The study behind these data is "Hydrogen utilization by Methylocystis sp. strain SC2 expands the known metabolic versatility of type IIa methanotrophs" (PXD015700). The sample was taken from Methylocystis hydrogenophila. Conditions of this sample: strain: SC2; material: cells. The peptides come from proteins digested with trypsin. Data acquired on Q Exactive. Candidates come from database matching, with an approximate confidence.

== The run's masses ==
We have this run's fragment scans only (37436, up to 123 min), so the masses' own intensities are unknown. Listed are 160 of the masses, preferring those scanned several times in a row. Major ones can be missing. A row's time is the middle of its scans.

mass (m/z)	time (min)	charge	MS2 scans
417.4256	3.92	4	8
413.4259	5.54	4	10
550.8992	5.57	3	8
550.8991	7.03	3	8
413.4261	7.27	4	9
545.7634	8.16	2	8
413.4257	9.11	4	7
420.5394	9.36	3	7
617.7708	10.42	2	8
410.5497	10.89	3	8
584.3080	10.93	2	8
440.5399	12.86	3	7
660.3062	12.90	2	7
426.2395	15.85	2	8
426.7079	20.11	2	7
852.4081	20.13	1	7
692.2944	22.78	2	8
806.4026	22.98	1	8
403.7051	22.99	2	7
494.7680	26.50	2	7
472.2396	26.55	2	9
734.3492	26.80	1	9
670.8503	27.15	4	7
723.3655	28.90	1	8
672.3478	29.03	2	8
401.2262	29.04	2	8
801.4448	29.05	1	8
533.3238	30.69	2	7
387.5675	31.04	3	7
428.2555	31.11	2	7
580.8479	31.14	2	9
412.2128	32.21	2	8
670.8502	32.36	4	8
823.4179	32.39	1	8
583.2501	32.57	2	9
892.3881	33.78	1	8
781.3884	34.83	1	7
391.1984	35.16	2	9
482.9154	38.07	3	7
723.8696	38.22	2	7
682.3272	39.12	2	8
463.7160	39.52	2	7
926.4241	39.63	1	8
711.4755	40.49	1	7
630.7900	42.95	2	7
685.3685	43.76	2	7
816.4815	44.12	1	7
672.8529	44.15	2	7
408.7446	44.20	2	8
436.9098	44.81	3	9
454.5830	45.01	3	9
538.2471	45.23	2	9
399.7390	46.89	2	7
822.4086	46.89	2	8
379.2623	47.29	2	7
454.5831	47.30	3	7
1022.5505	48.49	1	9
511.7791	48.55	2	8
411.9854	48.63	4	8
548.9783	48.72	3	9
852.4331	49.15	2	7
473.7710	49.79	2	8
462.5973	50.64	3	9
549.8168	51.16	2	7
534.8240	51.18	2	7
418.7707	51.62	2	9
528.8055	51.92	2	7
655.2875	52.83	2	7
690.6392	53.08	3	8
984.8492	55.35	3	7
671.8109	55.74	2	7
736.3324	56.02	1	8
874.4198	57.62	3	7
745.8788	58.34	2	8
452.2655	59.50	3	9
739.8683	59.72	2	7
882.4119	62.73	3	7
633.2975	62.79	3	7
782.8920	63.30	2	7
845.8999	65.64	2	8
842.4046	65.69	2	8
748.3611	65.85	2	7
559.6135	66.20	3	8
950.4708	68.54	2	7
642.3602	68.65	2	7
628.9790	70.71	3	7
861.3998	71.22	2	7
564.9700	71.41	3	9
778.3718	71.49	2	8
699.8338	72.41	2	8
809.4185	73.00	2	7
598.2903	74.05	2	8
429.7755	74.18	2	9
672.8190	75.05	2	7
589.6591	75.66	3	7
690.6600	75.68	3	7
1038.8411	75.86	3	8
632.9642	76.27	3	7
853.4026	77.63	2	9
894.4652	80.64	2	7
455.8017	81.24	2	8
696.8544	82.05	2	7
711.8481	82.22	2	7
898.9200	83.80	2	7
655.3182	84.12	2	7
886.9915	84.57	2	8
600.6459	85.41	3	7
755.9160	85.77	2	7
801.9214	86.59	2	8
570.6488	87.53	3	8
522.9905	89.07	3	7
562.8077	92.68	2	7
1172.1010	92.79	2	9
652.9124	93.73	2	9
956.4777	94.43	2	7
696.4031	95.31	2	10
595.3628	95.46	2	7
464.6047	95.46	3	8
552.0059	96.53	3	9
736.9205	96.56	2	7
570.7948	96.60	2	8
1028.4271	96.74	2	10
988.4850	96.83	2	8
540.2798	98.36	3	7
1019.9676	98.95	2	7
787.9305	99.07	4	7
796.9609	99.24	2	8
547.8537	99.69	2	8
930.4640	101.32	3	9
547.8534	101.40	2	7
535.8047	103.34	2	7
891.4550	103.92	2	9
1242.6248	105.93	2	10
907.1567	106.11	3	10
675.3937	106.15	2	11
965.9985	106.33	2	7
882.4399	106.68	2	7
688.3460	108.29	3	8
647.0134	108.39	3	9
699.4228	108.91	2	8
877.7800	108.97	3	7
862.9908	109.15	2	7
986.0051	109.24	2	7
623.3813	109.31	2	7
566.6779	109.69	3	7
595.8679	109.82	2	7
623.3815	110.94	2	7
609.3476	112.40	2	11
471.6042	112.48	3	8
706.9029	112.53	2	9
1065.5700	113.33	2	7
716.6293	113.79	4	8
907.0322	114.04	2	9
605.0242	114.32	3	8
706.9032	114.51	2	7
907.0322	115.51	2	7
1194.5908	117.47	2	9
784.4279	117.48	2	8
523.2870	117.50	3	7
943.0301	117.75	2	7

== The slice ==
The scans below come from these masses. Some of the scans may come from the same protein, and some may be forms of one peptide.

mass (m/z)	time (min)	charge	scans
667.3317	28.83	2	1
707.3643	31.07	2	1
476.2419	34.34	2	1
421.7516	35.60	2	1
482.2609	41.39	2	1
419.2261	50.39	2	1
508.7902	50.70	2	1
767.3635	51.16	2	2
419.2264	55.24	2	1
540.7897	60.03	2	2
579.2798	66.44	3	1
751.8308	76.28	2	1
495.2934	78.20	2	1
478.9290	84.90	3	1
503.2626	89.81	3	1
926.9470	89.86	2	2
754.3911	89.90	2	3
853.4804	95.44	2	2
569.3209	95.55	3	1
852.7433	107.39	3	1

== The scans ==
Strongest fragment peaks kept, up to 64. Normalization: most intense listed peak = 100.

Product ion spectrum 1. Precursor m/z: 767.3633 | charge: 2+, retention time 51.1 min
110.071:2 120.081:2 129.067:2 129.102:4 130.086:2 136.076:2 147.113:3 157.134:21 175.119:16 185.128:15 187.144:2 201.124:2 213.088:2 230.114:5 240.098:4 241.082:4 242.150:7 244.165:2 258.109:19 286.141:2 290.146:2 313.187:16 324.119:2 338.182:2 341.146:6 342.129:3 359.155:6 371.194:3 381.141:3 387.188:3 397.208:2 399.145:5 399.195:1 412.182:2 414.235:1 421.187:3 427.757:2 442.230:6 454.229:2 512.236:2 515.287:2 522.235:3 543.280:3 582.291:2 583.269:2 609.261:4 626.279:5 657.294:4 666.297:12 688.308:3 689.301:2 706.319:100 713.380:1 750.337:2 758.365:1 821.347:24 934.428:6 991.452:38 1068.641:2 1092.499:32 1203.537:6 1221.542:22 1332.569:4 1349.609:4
Ion assignments: y1 (175.119), y2 (290.146), y3 (421.187), y4 (522.235), y5 (609.261), y6 (706.319), y7 (821.347), y8 (934.428), y9 (991.452), y10 (1092.499), y11 (1221.542), y12 (1349.609), b2 (185.128), b3 (313.187), b4 (442.230), b5 (543.280), b7 (713.380), y6-H2O (688.308), y11-H2O (1203.537), y12-NH3 (1332.569), y12-H2O^2+ (666.297), b6-H2O (582.291), b6-NH3 (583.269), a2 (157.134), a4 (414.235), precursor-H2O^2+ (758.365), internal-DP (213.088), internal-QE-CO (230.114), internal-QE-H2O (240.098), internal-LQ (242.150), internal-QE (258.109), internal-GLD (286.141), internal-QET-H2O (341.146), internal-QET (359.155), internal-LQE (371.194), internal-TGLD (387.188)
Match: ALQETGLDPSTMDR [confident, 99%]
From: ABC transporter ATP-binding protein (EHO51_04580, A0A3G8M294, Methylocystis rosea)

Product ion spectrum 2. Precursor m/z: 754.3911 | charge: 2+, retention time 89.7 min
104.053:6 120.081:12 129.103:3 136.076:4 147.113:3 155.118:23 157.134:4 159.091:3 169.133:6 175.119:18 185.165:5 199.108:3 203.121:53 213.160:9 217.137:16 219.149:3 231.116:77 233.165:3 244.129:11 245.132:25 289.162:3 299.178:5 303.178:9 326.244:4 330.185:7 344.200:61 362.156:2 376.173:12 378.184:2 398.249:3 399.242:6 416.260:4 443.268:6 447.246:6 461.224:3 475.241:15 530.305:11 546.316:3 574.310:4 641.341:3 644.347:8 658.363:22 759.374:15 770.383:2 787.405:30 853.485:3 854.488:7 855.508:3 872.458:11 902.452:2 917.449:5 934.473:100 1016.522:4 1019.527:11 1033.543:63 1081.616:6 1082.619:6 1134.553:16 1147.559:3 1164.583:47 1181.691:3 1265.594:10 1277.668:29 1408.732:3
Ion assignments: y1 (175.119), y2 (303.178), y3 (416.260), y4 (530.305), y5 (658.363), y6 (787.405), y7 (934.473), y8 (1033.543), y9 (1164.583), y10 (1277.668), b2 (231.116), b3 (344.200), b4 (475.241), b5 (574.310), y3-H2O (398.249), y5-NH3 (641.341), y6-NH3 (770.383), y7-NH3 (917.449), y8-NH3 (1016.522), y9-NH3 (1147.559), a2 (203.121), a4 (447.246), a5 (546.316), internal-ML-CO (217.137), internal-ML (245.132), internal-MLM (376.173), internal-MVF (378.184), Imm-M (104.053), Imm-F (120.081)
Match: VMLMVFEQNLQR [confident, 99%]
From: Tyrosinase family protein (F7D13_00450, A0ABX6ECD1, Methylocystis rosea)

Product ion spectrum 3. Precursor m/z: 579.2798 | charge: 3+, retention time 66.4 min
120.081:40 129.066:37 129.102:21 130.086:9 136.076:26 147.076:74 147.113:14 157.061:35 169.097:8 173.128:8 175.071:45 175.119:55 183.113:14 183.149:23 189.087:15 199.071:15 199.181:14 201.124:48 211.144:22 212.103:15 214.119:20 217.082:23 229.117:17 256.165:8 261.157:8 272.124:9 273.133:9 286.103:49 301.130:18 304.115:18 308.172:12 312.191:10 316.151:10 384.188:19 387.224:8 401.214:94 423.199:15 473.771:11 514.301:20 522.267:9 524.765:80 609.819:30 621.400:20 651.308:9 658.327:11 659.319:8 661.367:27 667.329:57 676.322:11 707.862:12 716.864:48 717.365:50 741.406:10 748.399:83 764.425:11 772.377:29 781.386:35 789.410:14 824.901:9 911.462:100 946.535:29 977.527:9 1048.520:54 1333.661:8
Ion assignments: y1 (175.119), y3 (401.214), y4 (514.301), y5 (661.367), y6 (748.399), y7 (911.462), y8 (1048.520), y8^2+ (524.765), y10^2+ (609.819), y11 (1333.661), y11^2+ (667.329), y12^2+ (716.864), y13^2+ (781.386), y14^2+ (824.901), b2 (175.071), b3 (304.115), y3-NH3 (384.188), y11-H2O^2+ (658.327), y12-H2O^2+ (707.862), y13-H2O^2+ (772.377), b2-H2O (157.061), b3-H2O (286.103), a2 (147.076), internal-IP-CO (183.149), internal-SE-CO (189.087), internal-SE-H2O (199.071), internal-EV-CO (201.124), internal-IP (211.144), internal-SE (217.082), internal-EV (229.117), internal-VDG (272.124), internal-HY-CO (273.133), internal-HY (301.130), internal-GIH (308.172), internal-SEV (316.151), internal-DGIH (423.199), Imm-F (120.081), Imm-Y (136.076), y12^2+ M+1 (717.365)
Match: SSEVDGIHYSFIPER [confident, 99%]
From: Guanylate kinase (gmk, A0ABX6EJW6, Methylocystis rosea)

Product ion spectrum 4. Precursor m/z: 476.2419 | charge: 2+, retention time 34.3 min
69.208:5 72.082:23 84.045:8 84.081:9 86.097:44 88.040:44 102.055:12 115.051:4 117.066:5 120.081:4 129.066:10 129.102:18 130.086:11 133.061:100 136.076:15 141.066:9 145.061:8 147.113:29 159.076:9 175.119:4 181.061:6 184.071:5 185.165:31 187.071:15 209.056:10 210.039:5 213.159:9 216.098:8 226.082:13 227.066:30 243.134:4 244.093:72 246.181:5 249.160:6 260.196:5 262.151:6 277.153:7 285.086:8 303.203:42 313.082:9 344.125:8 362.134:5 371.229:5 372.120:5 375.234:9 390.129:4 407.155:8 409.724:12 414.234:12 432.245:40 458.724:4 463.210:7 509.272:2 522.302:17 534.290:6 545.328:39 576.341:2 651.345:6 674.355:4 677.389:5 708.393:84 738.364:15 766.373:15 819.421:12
Ion assignments: y1 (147.113), y2 (246.181), y3 (303.203), y4 (432.245), y5 (545.328), y6 (708.393), b2 (244.093), b3 (407.155), y1-H2O (129.102), y1-NH3 (130.086), y4-H2O (414.234), y7-NH3 (819.421), y7-H2O^2+ (409.724), b2-H2O (226.082), b2-NH3 (227.066), b3-NH3 (390.129), a1 (88.040), a2 (216.098), internal-EG-CO (159.076), internal-EG (187.071), internal-IE (243.134), internal-YI-CO (249.160), internal-YI (277.153), Imm-V (72.082), Imm-E-H2O (84.045), Imm-K-NH3 (84.081), Imm-L/I (86.097), Imm-E (102.055), Imm-Y (136.076)
Match: DQYIEGVK [confident, 99%]
From: Tyrosinase family protein (F7D13_00450, A0ABX6ECD1, Methylocystis rosea)

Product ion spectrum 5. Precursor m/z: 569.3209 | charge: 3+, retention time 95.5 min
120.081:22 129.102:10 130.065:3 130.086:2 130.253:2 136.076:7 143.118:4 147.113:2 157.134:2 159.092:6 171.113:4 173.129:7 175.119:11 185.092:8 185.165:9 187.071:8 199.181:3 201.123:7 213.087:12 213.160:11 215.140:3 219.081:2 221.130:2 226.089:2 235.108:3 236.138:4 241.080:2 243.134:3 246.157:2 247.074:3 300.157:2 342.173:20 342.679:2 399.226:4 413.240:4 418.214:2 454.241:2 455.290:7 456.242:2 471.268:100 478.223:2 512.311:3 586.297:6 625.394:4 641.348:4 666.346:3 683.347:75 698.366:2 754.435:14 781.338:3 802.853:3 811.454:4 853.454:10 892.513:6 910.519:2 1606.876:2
Ion assignments: y1 (175.119), y2 (246.157), y4 (471.268), y4^2+ (236.138), y5 (586.297), y6 (683.347), y6^2+ (342.173), y8 (853.454), y15 (1606.876), b2 (213.160), b4 (455.290), b6 (625.394), b7 (754.435), b9 (910.519), y4-NH3 (454.241), b9-H2O (892.513), a2 (185.165), internal-LG-CO (143.118), internal-LG (171.113), internal-PD-CO (185.092), internal-GE (187.071), internal-PD (213.087), internal-IE-CO (215.140), internal-IE (243.134), internal-LGE (300.157), internal-LGEV (399.226), internal-ELLG (413.240)
Match: VIELLGEVGIPDPQAR [confident, 99%]
From: ABC transporter ATP-binding protein (EHO51_04580, A0A3G8M294, Methylocystis rosea)

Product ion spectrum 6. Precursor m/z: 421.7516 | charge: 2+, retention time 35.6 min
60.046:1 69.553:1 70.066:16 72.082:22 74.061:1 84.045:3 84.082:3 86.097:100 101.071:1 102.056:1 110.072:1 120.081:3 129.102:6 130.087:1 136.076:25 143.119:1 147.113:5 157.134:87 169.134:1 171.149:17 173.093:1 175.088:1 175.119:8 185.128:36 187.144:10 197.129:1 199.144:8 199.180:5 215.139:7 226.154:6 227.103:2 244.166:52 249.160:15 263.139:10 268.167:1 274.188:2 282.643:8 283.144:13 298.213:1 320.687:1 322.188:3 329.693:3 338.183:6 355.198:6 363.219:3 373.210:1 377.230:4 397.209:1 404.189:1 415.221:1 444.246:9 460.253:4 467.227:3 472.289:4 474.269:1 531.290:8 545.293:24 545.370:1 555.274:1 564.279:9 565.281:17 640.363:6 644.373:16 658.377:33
Ion assignments: y1 (147.113), y2 (244.166), y3 (373.210), y4 (444.246), y5 (545.293), y6 (658.377), y6^2+ (329.693), b2 (185.128), b3 (298.213), y1-H2O (129.102), y1-NH3 (130.087), y2-H2O (226.154), y3-H2O (355.198), y6-H2O (640.363), y6-H2O^2+ (320.687), y7-H2O^2+ (377.230), a2 (157.134), internal-TA (173.093), internal-LT-CO (187.144), internal-LT-H2O (197.129), internal-LT (215.139), internal-EP (227.103), internal-LTAE (415.221), Imm-P (70.066), Imm-T (74.061), Imm-E-H2O (84.045), Imm-K-NH3 (84.082), Imm-L/I (86.097), Imm-E (102.056)
Match: ALLTAEPK [confident, 99%]
From: ABC transporter ATP-binding protein (EHO51_04580, A0A3G8M294, Methylocystis rosea)

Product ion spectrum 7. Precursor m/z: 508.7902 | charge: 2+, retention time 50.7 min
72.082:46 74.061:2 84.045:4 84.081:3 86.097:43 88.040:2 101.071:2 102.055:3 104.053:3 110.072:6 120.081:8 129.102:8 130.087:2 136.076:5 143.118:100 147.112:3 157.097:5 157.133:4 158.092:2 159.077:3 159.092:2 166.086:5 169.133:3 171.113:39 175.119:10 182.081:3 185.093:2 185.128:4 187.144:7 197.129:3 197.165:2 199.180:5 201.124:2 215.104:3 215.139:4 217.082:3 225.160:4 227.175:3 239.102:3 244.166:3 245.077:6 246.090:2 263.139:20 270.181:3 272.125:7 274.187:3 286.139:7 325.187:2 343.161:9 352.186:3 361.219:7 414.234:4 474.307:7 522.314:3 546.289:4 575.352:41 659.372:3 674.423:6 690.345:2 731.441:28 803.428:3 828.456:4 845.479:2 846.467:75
Ion assignments: y1 (175.119), y2 (274.187), y3 (361.219), y4 (474.307), y5 (575.352), y6 (674.423), y7 (731.441), y8 (846.467), b2 (171.113), b3 (286.139), b4 (343.161), y1-NH3 (158.092), y8-H2O (828.456), a2 (143.118), internal-GV-CO (129.102), internal-GV (157.097), internal-TL-CO (187.144), internal-TL-H2O (197.129), internal-VT (201.124), internal-VD (215.104), internal-TL (215.139), internal-VDG (272.125), Imm-V (72.082), Imm-T (74.061), Imm-L/I (86.097), Imm-D (88.040)
Match: AVDGVTLSVR [confident, 99%]
From: ABC transporter ATP-binding protein (EHO51_04580, A0A3G8M294, Methylocystis rosea)

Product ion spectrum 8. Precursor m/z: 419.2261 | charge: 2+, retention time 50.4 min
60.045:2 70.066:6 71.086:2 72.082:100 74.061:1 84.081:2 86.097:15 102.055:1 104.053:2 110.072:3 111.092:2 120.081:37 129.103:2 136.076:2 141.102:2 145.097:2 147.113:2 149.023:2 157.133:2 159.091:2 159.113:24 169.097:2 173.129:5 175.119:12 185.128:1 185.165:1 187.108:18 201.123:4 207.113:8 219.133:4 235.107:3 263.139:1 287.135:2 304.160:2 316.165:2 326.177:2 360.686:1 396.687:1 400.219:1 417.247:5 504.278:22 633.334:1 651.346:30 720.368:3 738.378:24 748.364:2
Ion assignments: y1 (175.119), y2 (304.160), y3 (417.247), y4 (504.278), y5 (651.346), y5^2+ (326.177), y6 (738.378), b2 (187.108), y2-NH3 (287.135), y3-NH3 (400.219), y5-H2O (633.334), y6-H2O (720.368), y6-H2O^2+ (360.686), b2-H2O (169.097), b3-H2O (316.165), a2 (159.113), internal-SL-CO (173.129), internal-SL (201.123), internal-SF-CO (207.113), internal-SF (235.107), Imm-S (60.045), Imm-V (72.082), Imm-L/I (86.097), Imm-E (102.055), Imm-F (120.081)
Match: VSFSLER [confident, 99%]
From: ABC transporter ATP-binding protein (EHO51_04580, A0A3G8M294, Methylocystis rosea)

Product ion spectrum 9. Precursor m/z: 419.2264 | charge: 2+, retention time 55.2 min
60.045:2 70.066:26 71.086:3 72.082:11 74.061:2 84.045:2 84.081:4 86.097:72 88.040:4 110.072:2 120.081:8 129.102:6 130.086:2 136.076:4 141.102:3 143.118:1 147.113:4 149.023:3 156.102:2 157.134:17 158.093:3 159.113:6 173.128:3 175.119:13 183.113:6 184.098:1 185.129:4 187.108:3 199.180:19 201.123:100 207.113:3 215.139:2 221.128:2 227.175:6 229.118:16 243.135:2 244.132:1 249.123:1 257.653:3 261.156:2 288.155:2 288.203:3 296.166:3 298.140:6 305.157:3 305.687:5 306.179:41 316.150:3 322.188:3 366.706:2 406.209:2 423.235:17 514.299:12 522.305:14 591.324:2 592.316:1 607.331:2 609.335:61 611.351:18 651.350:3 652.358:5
Ion assignments: y1 (175.119), y2 (322.188), y3 (423.235), y4 (522.305), y5 (609.335), b2 (229.118), b3 (316.150), y1-NH3 (158.093), y3-NH3 (406.209), y5-H2O (591.324), y5-H2O^2+ (296.166), b3-H2O (298.140), a1 (88.040), a2 (201.123), a3 (288.155), internal-SV-CO (159.113), internal-SV (187.108), internal-TF-CO (221.128), internal-TF (249.123), Imm-S (60.045), Imm-V (72.082), Imm-T (74.061), Imm-L/I (86.097), Imm-F (120.081)
Match: DLSVTFR [likely, 80%]
From: ABC transporter ATP-binding protein (EHO51_04580, A0A3G8M294, Methylocystis rosea), if the peptide is right

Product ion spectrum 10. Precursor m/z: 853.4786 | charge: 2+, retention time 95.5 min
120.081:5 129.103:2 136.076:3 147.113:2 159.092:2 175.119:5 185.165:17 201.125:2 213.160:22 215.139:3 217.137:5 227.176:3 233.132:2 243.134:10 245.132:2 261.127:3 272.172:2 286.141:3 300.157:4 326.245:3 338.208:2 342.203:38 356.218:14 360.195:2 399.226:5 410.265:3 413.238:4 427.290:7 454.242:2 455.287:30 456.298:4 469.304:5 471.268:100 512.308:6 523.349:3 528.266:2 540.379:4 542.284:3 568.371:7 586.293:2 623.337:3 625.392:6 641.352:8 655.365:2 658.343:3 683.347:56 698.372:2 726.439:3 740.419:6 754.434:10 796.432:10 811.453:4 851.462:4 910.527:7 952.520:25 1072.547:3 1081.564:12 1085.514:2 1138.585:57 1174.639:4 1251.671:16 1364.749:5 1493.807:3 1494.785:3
The same neutral mass as scan 5, at another charge and at about the same time. The peaks in common include scan 5's b4, b6, b7, b9, y1, y4, y5 and y6.
Ion assignments: y1 (175.119), y4 (471.268), y5 (586.293), y6 (683.347), y7 (796.432), y9 (952.520), y10 (1081.564), y11 (1138.585), y12 (1251.671), y13 (1364.749), y14 (1493.807), b2 (213.160), b3 (342.203), b4 (455.287), b5 (568.371), b6 (625.392), b7 (754.434), b9 (910.527), y4-NH3 (454.242), a2 (185.165), a4 (427.290), a5 (540.379), a7 (726.439), internal-IE-CO (215.139), internal-LL (227.176), internal-IE (243.134), internal-GEV (286.141), internal-LGE (300.157), internal-IEL-H2O (338.208), internal-IEL (356.218), internal-LGEV (399.226), internal-ELLG (413.238), internal-IELL (469.304)
Match: VIELLGEVGIPDPQAR [confident, 98%]
From: ABC transporter ATP-binding protein (EHO51_04580, A0A3G8M294, Methylocystis rosea)

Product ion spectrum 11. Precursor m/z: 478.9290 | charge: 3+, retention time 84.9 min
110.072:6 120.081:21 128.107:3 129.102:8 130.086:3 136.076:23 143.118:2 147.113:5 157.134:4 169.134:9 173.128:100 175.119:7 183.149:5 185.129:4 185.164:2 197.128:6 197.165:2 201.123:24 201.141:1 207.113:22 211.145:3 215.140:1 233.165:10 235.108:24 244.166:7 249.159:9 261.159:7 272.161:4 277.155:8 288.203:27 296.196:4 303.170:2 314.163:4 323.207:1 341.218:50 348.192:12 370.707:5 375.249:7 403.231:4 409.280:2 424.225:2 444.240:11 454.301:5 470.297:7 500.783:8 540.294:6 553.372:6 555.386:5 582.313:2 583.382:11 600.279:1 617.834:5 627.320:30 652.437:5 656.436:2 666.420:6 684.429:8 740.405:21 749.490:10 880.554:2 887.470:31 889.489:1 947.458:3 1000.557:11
Ion assignments: y1 (175.119), y2 (288.203), y3 (403.231), y4 (540.294), y5 (627.320), y5^2+ (314.163), y6 (740.405), y6^2+ (370.707), y7 (887.470), y7^2+ (444.240), y8 (1000.557), y8^2+ (500.783), y9^2+ (582.313), y10^2+ (617.834), b2 (201.123), b3 (272.161), a2 (173.128), a3 (244.166), internal-LA-CO (157.134), internal-LA (185.129), internal-AY-CO (207.113), internal-LF-CO (233.165), internal-AY (235.108), internal-YL-CO (249.159), internal-LF (261.159), internal-YL (277.155), internal-LAY (348.192), internal-YLF (424.225), Imm-H (110.072), Imm-F (120.081), Imm-Y (136.076)
Match: SLAYLFISHDLR [confident, 99%]
From: ABC transporter ATP-binding protein (EHO51_04580, A0A3G8M294, Methylocystis rosea)

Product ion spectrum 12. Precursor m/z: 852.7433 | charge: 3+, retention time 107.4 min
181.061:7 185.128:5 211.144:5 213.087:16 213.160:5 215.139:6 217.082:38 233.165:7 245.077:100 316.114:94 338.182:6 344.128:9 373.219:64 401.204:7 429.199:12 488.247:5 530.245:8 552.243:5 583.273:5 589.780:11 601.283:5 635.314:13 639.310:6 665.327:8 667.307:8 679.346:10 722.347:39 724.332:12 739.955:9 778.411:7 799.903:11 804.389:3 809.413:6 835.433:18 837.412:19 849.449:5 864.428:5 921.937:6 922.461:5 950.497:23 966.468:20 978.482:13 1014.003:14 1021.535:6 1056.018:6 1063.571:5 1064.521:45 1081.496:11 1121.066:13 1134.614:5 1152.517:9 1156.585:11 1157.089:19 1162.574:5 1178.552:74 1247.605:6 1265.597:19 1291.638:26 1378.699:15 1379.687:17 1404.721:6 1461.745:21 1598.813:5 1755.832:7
Ion assignments: none
Match: unidentified

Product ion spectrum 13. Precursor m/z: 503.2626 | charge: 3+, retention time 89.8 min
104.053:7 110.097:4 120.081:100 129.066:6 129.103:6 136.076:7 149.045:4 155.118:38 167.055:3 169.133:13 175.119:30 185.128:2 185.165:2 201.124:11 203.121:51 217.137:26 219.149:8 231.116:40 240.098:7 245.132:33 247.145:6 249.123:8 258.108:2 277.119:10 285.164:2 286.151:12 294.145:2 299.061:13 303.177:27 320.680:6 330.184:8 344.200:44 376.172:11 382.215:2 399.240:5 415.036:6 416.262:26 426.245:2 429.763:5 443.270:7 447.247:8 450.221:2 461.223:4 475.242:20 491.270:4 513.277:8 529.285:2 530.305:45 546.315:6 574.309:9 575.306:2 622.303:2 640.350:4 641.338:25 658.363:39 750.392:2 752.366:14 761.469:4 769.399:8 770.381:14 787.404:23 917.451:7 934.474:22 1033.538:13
Same neutral mass as scan 2, in a different charge state and at about the same time. The peaks in common include that scan's y1, y2, y3, y4, y5, y6, y7 and y8.
Ion assignments: y1 (175.119), y2 (303.177), y3 (416.262), y4 (530.305), y5 (658.363), y6 (787.404), y7 (934.474), y8 (1033.538), b2 (231.116), b3 (344.200), b4 (475.242), b5 (574.309), y2-NH3 (286.151), y4-NH3 (513.277), y5-NH3 (641.338), y6-H2O (769.399), y6-NH3 (770.381), y7-NH3 (917.451), a2 (203.121), a4 (447.247), a5 (546.315), internal-ML-CO (217.137), internal-VF-CO (219.149), internal-EQ-H2O (240.098), internal-ML (245.132), internal-VF (247.145), internal-FE-CO (249.123), internal-EQ (258.108), internal-FE (277.119), internal-MLM (376.172), internal-LMVF (491.270), Imm-M (104.053), Imm-F (120.081)
Match: VMLMVFEQNLQR [confident, 99%]
From: Tyrosinase family protein (F7D13_00450, A0ABX6ECD1, Methylocystis rosea)

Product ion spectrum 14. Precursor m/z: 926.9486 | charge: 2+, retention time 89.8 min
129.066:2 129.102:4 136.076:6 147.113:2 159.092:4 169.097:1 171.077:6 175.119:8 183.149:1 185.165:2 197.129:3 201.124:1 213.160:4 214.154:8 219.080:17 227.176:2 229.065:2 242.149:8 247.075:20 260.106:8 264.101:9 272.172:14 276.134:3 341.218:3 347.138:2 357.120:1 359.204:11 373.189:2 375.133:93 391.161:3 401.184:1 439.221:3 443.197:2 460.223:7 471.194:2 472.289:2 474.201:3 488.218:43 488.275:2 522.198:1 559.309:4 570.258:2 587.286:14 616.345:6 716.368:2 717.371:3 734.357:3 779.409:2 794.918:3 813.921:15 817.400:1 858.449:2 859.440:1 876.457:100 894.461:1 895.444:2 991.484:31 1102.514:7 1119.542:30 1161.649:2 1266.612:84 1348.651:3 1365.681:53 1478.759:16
Ion assignments: y1 (175.119), y2 (272.172), y3 (359.204), y4 (472.289), y6 (616.345), y7 (779.409), y8 (876.457), y9 (991.484), y10 (1119.542), y11 (1266.612), y12 (1365.681), y13 (1478.759), b2 (247.075), b3 (375.133), b4 (488.218), b5 (587.286), b6 (734.357), y8-H2O (858.449), y10-NH3 (1102.514), y12-NH3 (1348.651), b2-H2O (229.065), b3-H2O (357.120), b4-NH3 (471.194), b5-NH3 (570.258), a2 (219.080), a3 (347.138), a4 (460.223), internal-IV-CO (185.165), internal-SL (201.124), internal-IV (213.160), internal-QI-CO (214.154), internal-QI (242.149), internal-MQ (260.106), internal-FQ (276.134), internal-QIV (341.218), internal-MQI (373.189), internal-FQD (391.161), Imm-Y (136.076)
Match: DMQIVFQDPYGSLSPR [confident, 99%]
From: ABC transporter ATP-binding protein (EHO51_04580, A0A3G8M294, Methylocystis rosea)

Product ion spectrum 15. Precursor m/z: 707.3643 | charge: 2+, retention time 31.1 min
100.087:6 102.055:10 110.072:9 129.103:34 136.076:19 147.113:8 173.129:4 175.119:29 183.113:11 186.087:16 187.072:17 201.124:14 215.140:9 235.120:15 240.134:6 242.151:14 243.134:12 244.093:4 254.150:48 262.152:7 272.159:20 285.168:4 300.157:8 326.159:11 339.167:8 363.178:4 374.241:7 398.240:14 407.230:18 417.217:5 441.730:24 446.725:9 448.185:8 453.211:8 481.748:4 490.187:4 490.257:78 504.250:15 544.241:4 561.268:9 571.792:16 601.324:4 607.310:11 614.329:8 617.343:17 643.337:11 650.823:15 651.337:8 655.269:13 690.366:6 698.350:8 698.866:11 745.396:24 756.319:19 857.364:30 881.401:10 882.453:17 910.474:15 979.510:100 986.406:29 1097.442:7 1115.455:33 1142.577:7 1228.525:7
Ion assignments: y1 (175.119), y4 (417.217), y5 (504.250), y6 (617.343), y7 (745.396), y8 (882.453), y8^2+ (441.730), y9 (979.510), y9^2+ (490.257), y10 (1142.577), y10^2+ (571.792), y11^2+ (607.310), y12^2+ (650.823), b2 (201.124), b3 (272.159), b8 (910.474), y2-H2O (285.168), y9-NH3^2+ (481.748), b2-H2O (183.113), b3-H2O (254.150), b6-H2O (651.337), a2 (173.129), precursor-H2O^2+ (698.350), internal-GQ (186.087), internal-PH (235.120), internal-QL (242.151), internal-PHQ (363.178), Imm-H (110.072), Imm-Y (136.076)
Match: LSAYPHQLSGGQR [confident, 99%]
From: ABC transporter ATP-binding protein (EHO51_04580, A0A3G8M294, Methylocystis rosea)

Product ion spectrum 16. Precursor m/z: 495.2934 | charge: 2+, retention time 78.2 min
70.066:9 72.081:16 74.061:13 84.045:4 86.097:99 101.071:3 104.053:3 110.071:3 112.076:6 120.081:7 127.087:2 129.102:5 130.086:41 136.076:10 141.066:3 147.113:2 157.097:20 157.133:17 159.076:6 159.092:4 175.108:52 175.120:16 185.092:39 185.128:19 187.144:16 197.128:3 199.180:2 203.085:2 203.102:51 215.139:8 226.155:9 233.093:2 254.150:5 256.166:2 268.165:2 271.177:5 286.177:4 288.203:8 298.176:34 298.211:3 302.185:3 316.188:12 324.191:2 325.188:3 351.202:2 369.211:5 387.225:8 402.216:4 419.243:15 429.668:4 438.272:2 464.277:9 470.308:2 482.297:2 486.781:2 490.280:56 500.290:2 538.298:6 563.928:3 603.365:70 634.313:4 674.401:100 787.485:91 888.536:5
Ion assignments: y1 (175.120), y2 (288.203), y3 (419.243), y4 (490.280), y5 (603.365), y5^2+ (302.185), y6 (674.401), y7 (787.485), y8 (888.536), b2 (203.102), b3 (316.188), b4 (387.225), y2-NH3 (271.177), y3-NH3 (402.216), b2-H2O (185.092), b3-H2O (298.176), b4-H2O (369.211), b5-H2O (482.297), a1 (74.061), a2 (175.108), precursor-NH3^2+ (486.781), internal-LA-CO (157.133), internal-LA (185.128), internal-TL-CO (187.144), internal-TL-H2O (197.128), internal-AM (203.085), internal-TL (215.139), internal-ALA (256.166), internal-TLA-H2O (268.165), internal-TLA (286.177), internal-LAL (298.211), Imm-L/I (86.097), Imm-M (104.053)
Match: TTLALAMLR [confident, 99%]
From: ABC transporter ATP-binding protein (EHO51_04580, A0A3G8M294, Methylocystis rosea)

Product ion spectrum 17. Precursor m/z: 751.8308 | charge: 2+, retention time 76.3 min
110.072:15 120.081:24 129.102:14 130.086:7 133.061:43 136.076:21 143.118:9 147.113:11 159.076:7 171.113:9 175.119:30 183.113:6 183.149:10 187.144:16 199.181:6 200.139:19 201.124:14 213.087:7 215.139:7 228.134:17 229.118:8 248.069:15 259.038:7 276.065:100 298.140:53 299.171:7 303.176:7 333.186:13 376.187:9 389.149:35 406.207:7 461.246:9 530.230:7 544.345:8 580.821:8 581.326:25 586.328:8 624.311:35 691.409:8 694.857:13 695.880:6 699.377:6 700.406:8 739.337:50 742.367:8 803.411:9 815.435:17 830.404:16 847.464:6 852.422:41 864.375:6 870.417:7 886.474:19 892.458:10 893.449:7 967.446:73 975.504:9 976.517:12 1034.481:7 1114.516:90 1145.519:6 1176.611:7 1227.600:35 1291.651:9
Ion assignments: y1 (175.119), y3 (333.186), y4 (461.246), y5 (624.311), y6 (739.337), y7 (852.422), y8 (967.446), y9 (1114.516), y10 (1227.600), b2 (276.065), b3 (389.149), a2 (248.069), internal-GT (159.076), internal-DI-CO (201.124), internal-DI (229.118), internal-LFD (376.187), Imm-F (120.081), Imm-Y (136.076)
Match: DC[Carbamidomethyl]LFDIDYQGTR [confident, 99%]
From: Guanylate kinase (gmk, A0ABX6EJW6, Methylocystis rosea)

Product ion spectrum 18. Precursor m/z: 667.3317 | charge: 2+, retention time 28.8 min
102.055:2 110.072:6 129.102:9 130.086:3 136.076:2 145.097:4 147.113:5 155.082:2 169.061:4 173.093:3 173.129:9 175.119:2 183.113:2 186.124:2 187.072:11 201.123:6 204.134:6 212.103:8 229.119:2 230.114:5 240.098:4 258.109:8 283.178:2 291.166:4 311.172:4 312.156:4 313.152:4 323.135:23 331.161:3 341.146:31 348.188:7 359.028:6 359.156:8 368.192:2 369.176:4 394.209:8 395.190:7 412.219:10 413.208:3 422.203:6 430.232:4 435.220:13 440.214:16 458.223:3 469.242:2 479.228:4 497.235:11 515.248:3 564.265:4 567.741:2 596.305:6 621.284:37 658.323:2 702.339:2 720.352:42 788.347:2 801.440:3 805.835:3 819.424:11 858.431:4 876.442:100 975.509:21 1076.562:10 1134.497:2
Ion assignments: y1 (147.113), y2 (204.134), y3 (291.166), y4 (348.188), y5 (435.220), y6 (564.265), y7 (621.284), y8 (720.352), y9 (819.424), y10 (876.442), y11 (975.509), y12 (1076.562), b2 (187.072), b3 (258.109), b4 (359.156), b5 (458.223), b6 (515.248), y1-H2O (129.102), y1-NH3 (130.086), y2-H2O (186.124), y4-NH3 (331.161), y8-H2O (702.339), y10-H2O (858.431), b2-H2O (169.061), b3-H2O (240.098), b4-H2O (341.146), b5-H2O (440.214), b6-H2O (497.235), b7-H2O (596.305), a1 (102.055), a3 (230.114), a5 (430.232), precursor-H2O^2+ (658.323), internal-AT-CO (145.097), internal-AT-H2O (155.082), internal-AT (173.093), internal-TV-CO (173.129), internal-TV-H2O (183.113), internal-TV (201.123)
Match: EGATVGVVGESGSGK [confident, 99%]
From: ABC transporter ATP-binding protein (EHO51_04580, A0A3G8M294, Methylocystis rosea)

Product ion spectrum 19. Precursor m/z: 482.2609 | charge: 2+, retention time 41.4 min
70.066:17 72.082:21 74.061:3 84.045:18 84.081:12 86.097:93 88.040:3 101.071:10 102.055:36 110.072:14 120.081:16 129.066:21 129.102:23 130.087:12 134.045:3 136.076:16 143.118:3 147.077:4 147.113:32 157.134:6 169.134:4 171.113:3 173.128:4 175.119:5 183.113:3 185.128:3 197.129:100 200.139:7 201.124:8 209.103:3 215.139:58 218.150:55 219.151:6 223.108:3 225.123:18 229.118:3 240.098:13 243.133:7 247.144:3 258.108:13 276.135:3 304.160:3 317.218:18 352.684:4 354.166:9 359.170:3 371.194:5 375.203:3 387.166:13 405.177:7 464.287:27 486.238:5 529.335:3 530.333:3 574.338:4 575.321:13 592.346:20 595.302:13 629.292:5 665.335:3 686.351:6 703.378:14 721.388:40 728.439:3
Ion assignments: y1 (147.113), y2 (218.150), y3 (317.218), y4 (464.287), y5 (592.346), y6 (721.388), b2 (243.133), y1-H2O (129.102), y1-NH3 (130.087), y2-H2O (200.139), y2-NH3 (201.124), y5-NH3 (575.321), y6-H2O (703.378), y6-NH3^2+ (352.684), b2-H2O (225.123), b3-H2O (354.166), b5-H2O (629.292), a1 (102.055), a2 (215.139), internal-VA-CO (143.118), internal-VA (171.113), internal-FV-CO (219.151), internal-EQ-H2O (240.098), internal-FV (247.144), internal-EQ (258.108), internal-QF (276.135), internal-IEQ (371.194), internal-QFV (375.203), internal-EQF-H2O (387.166), internal-EQF (405.177), Imm-V (72.082), Imm-E-H2O (84.045), Imm-K-NH3 (84.081), Imm-L/I (86.097), Imm-Q (101.071), Imm-F (120.081)
Match: EIEQFVAK [confident, 99%]
From: Guanylate kinase (gmk, A0ABX6EJW6, Methylocystis rosea)

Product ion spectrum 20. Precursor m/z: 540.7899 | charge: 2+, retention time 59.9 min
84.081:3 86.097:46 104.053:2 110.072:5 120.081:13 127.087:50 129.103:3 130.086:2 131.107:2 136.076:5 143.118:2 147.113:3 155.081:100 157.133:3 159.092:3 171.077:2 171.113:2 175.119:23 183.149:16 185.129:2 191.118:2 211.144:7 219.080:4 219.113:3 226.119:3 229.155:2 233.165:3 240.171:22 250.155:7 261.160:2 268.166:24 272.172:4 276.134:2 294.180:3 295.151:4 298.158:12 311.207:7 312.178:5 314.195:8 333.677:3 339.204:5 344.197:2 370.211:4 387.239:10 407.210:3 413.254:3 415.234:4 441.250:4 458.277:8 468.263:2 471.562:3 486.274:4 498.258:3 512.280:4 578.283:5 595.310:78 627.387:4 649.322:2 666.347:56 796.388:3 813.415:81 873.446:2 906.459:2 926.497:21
Ion assignments: y1 (175.119), y2 (312.178), y3 (498.258), y4 (595.310), y4^2+ (298.158), y5 (666.347), y5^2+ (333.677), y6 (813.415), y6^2+ (407.210), y7 (926.497), y8^2+ (512.280), b2 (155.081), b3 (268.166), b4 (415.234), b5 (486.274), b8 (906.459), y2-NH3 (295.151), y4-NH3 (578.283), y5-NH3 (649.322), y6-NH3 (796.388), b3-H2O (250.155), b5-H2O (468.263), a2 (127.087), a3 (240.171), a4 (387.239), a5 (458.277), internal-PI-CO (183.149), internal-FA-CO (191.118), internal-PI (211.144), internal-FA (219.113), internal-IF-CO (233.165), internal-IF (261.160), Imm-L/I (86.097), Imm-H (110.072), Imm-F (120.081), Imm-W (159.092)
Match: GPIFAPWHR [confident, 99%]
From: Tyrosinase family protein (F7D13_00450, A0ABX6ECD1, Methylocystis rosea)

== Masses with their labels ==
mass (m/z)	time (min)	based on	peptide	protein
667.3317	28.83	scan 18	EGATVGVVGESGSGK	ABC transporter ATP-binding protein (A0A3G8M294)
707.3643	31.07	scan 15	LSAYPHQLSGGQR	ABC transporter ATP-binding protein (A0A3G8M294)
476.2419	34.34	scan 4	DQYIEGVK	Tyrosinase family protein (A0ABX6ECD1)
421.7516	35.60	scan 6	ALLTAEPK	ABC transporter ATP-binding protein (A0A3G8M294)
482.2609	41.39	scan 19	EIEQFVAK	gmk
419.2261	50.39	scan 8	VSFSLER	ABC transporter ATP-binding protein (A0A3G8M294)
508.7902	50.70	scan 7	AVDGVTLSVR	ABC transporter ATP-binding protein (A0A3G8M294)
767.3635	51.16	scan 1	ALQETGLDPSTMDR	ABC transporter ATP-binding protein (A0A3G8M294)
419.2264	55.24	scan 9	DLSVTFR (uncertain)	ABC transporter ATP-binding protein (A0A3G8M294), if the peptide is right
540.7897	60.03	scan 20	GPIFAPWHR	Tyrosinase family protein (A0ABX6ECD1)
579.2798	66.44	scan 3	SSEVDGIHYSFIPER	gmk
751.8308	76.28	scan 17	DC[Carbamidomethyl]LFDIDYQGTR	gmk
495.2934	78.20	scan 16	TTLALAMLR	ABC transporter ATP-binding protein (A0A3G8M294)
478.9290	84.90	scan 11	SLAYLFISHDLR	ABC transporter ATP-binding protein (A0A3G8M294)
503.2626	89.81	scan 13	VMLMVFEQNLQR	Tyrosinase family protein (A0ABX6ECD1)
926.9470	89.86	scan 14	DMQIVFQDPYGSLSPR	ABC transporter ATP-binding protein (A0A3G8M294)
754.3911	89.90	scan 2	VMLMVFEQNLQR	Tyrosinase family protein (A0ABX6ECD1)
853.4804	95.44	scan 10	VIELLGEVGIPDPQAR	ABC transporter ATP-binding protein (A0A3G8M294)
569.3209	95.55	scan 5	VIELLGEVGIPDPQAR	ABC transporter ATP-binding protein (A0A3G8M294)
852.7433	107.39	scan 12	unassigned	-

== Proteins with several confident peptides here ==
- Scans 1, 5, 6, 7, 8, 10, 11, 14, 15, 16 and 18: 10 peptides of ABC transporter ATP-binding protein (EHO51_04580, A0A3G8M294, Methylocystis rosea). These scans cover residues 29-35, 133-161, 254-261, 300-333, 362-377, 407-420 and 475-486 of its 544 residues. Scan 9 may belong here too.
- Scans 2, 4, 13 and 20: 3 peptides of Tyrosinase family protein (F7D13_00450, A0ABX6ECD1, Methylocystis rosea). These scans cover residues 16-23 and 78-98 of its 321 residues.
- Scans 3, 17 and 19: 3 peptides of Guanylate kinase (gmk, A0ABX6EJW6, Methylocystis rosea). These scans cover residues 51-65, 103-114 and 202-209 of its 213 residues.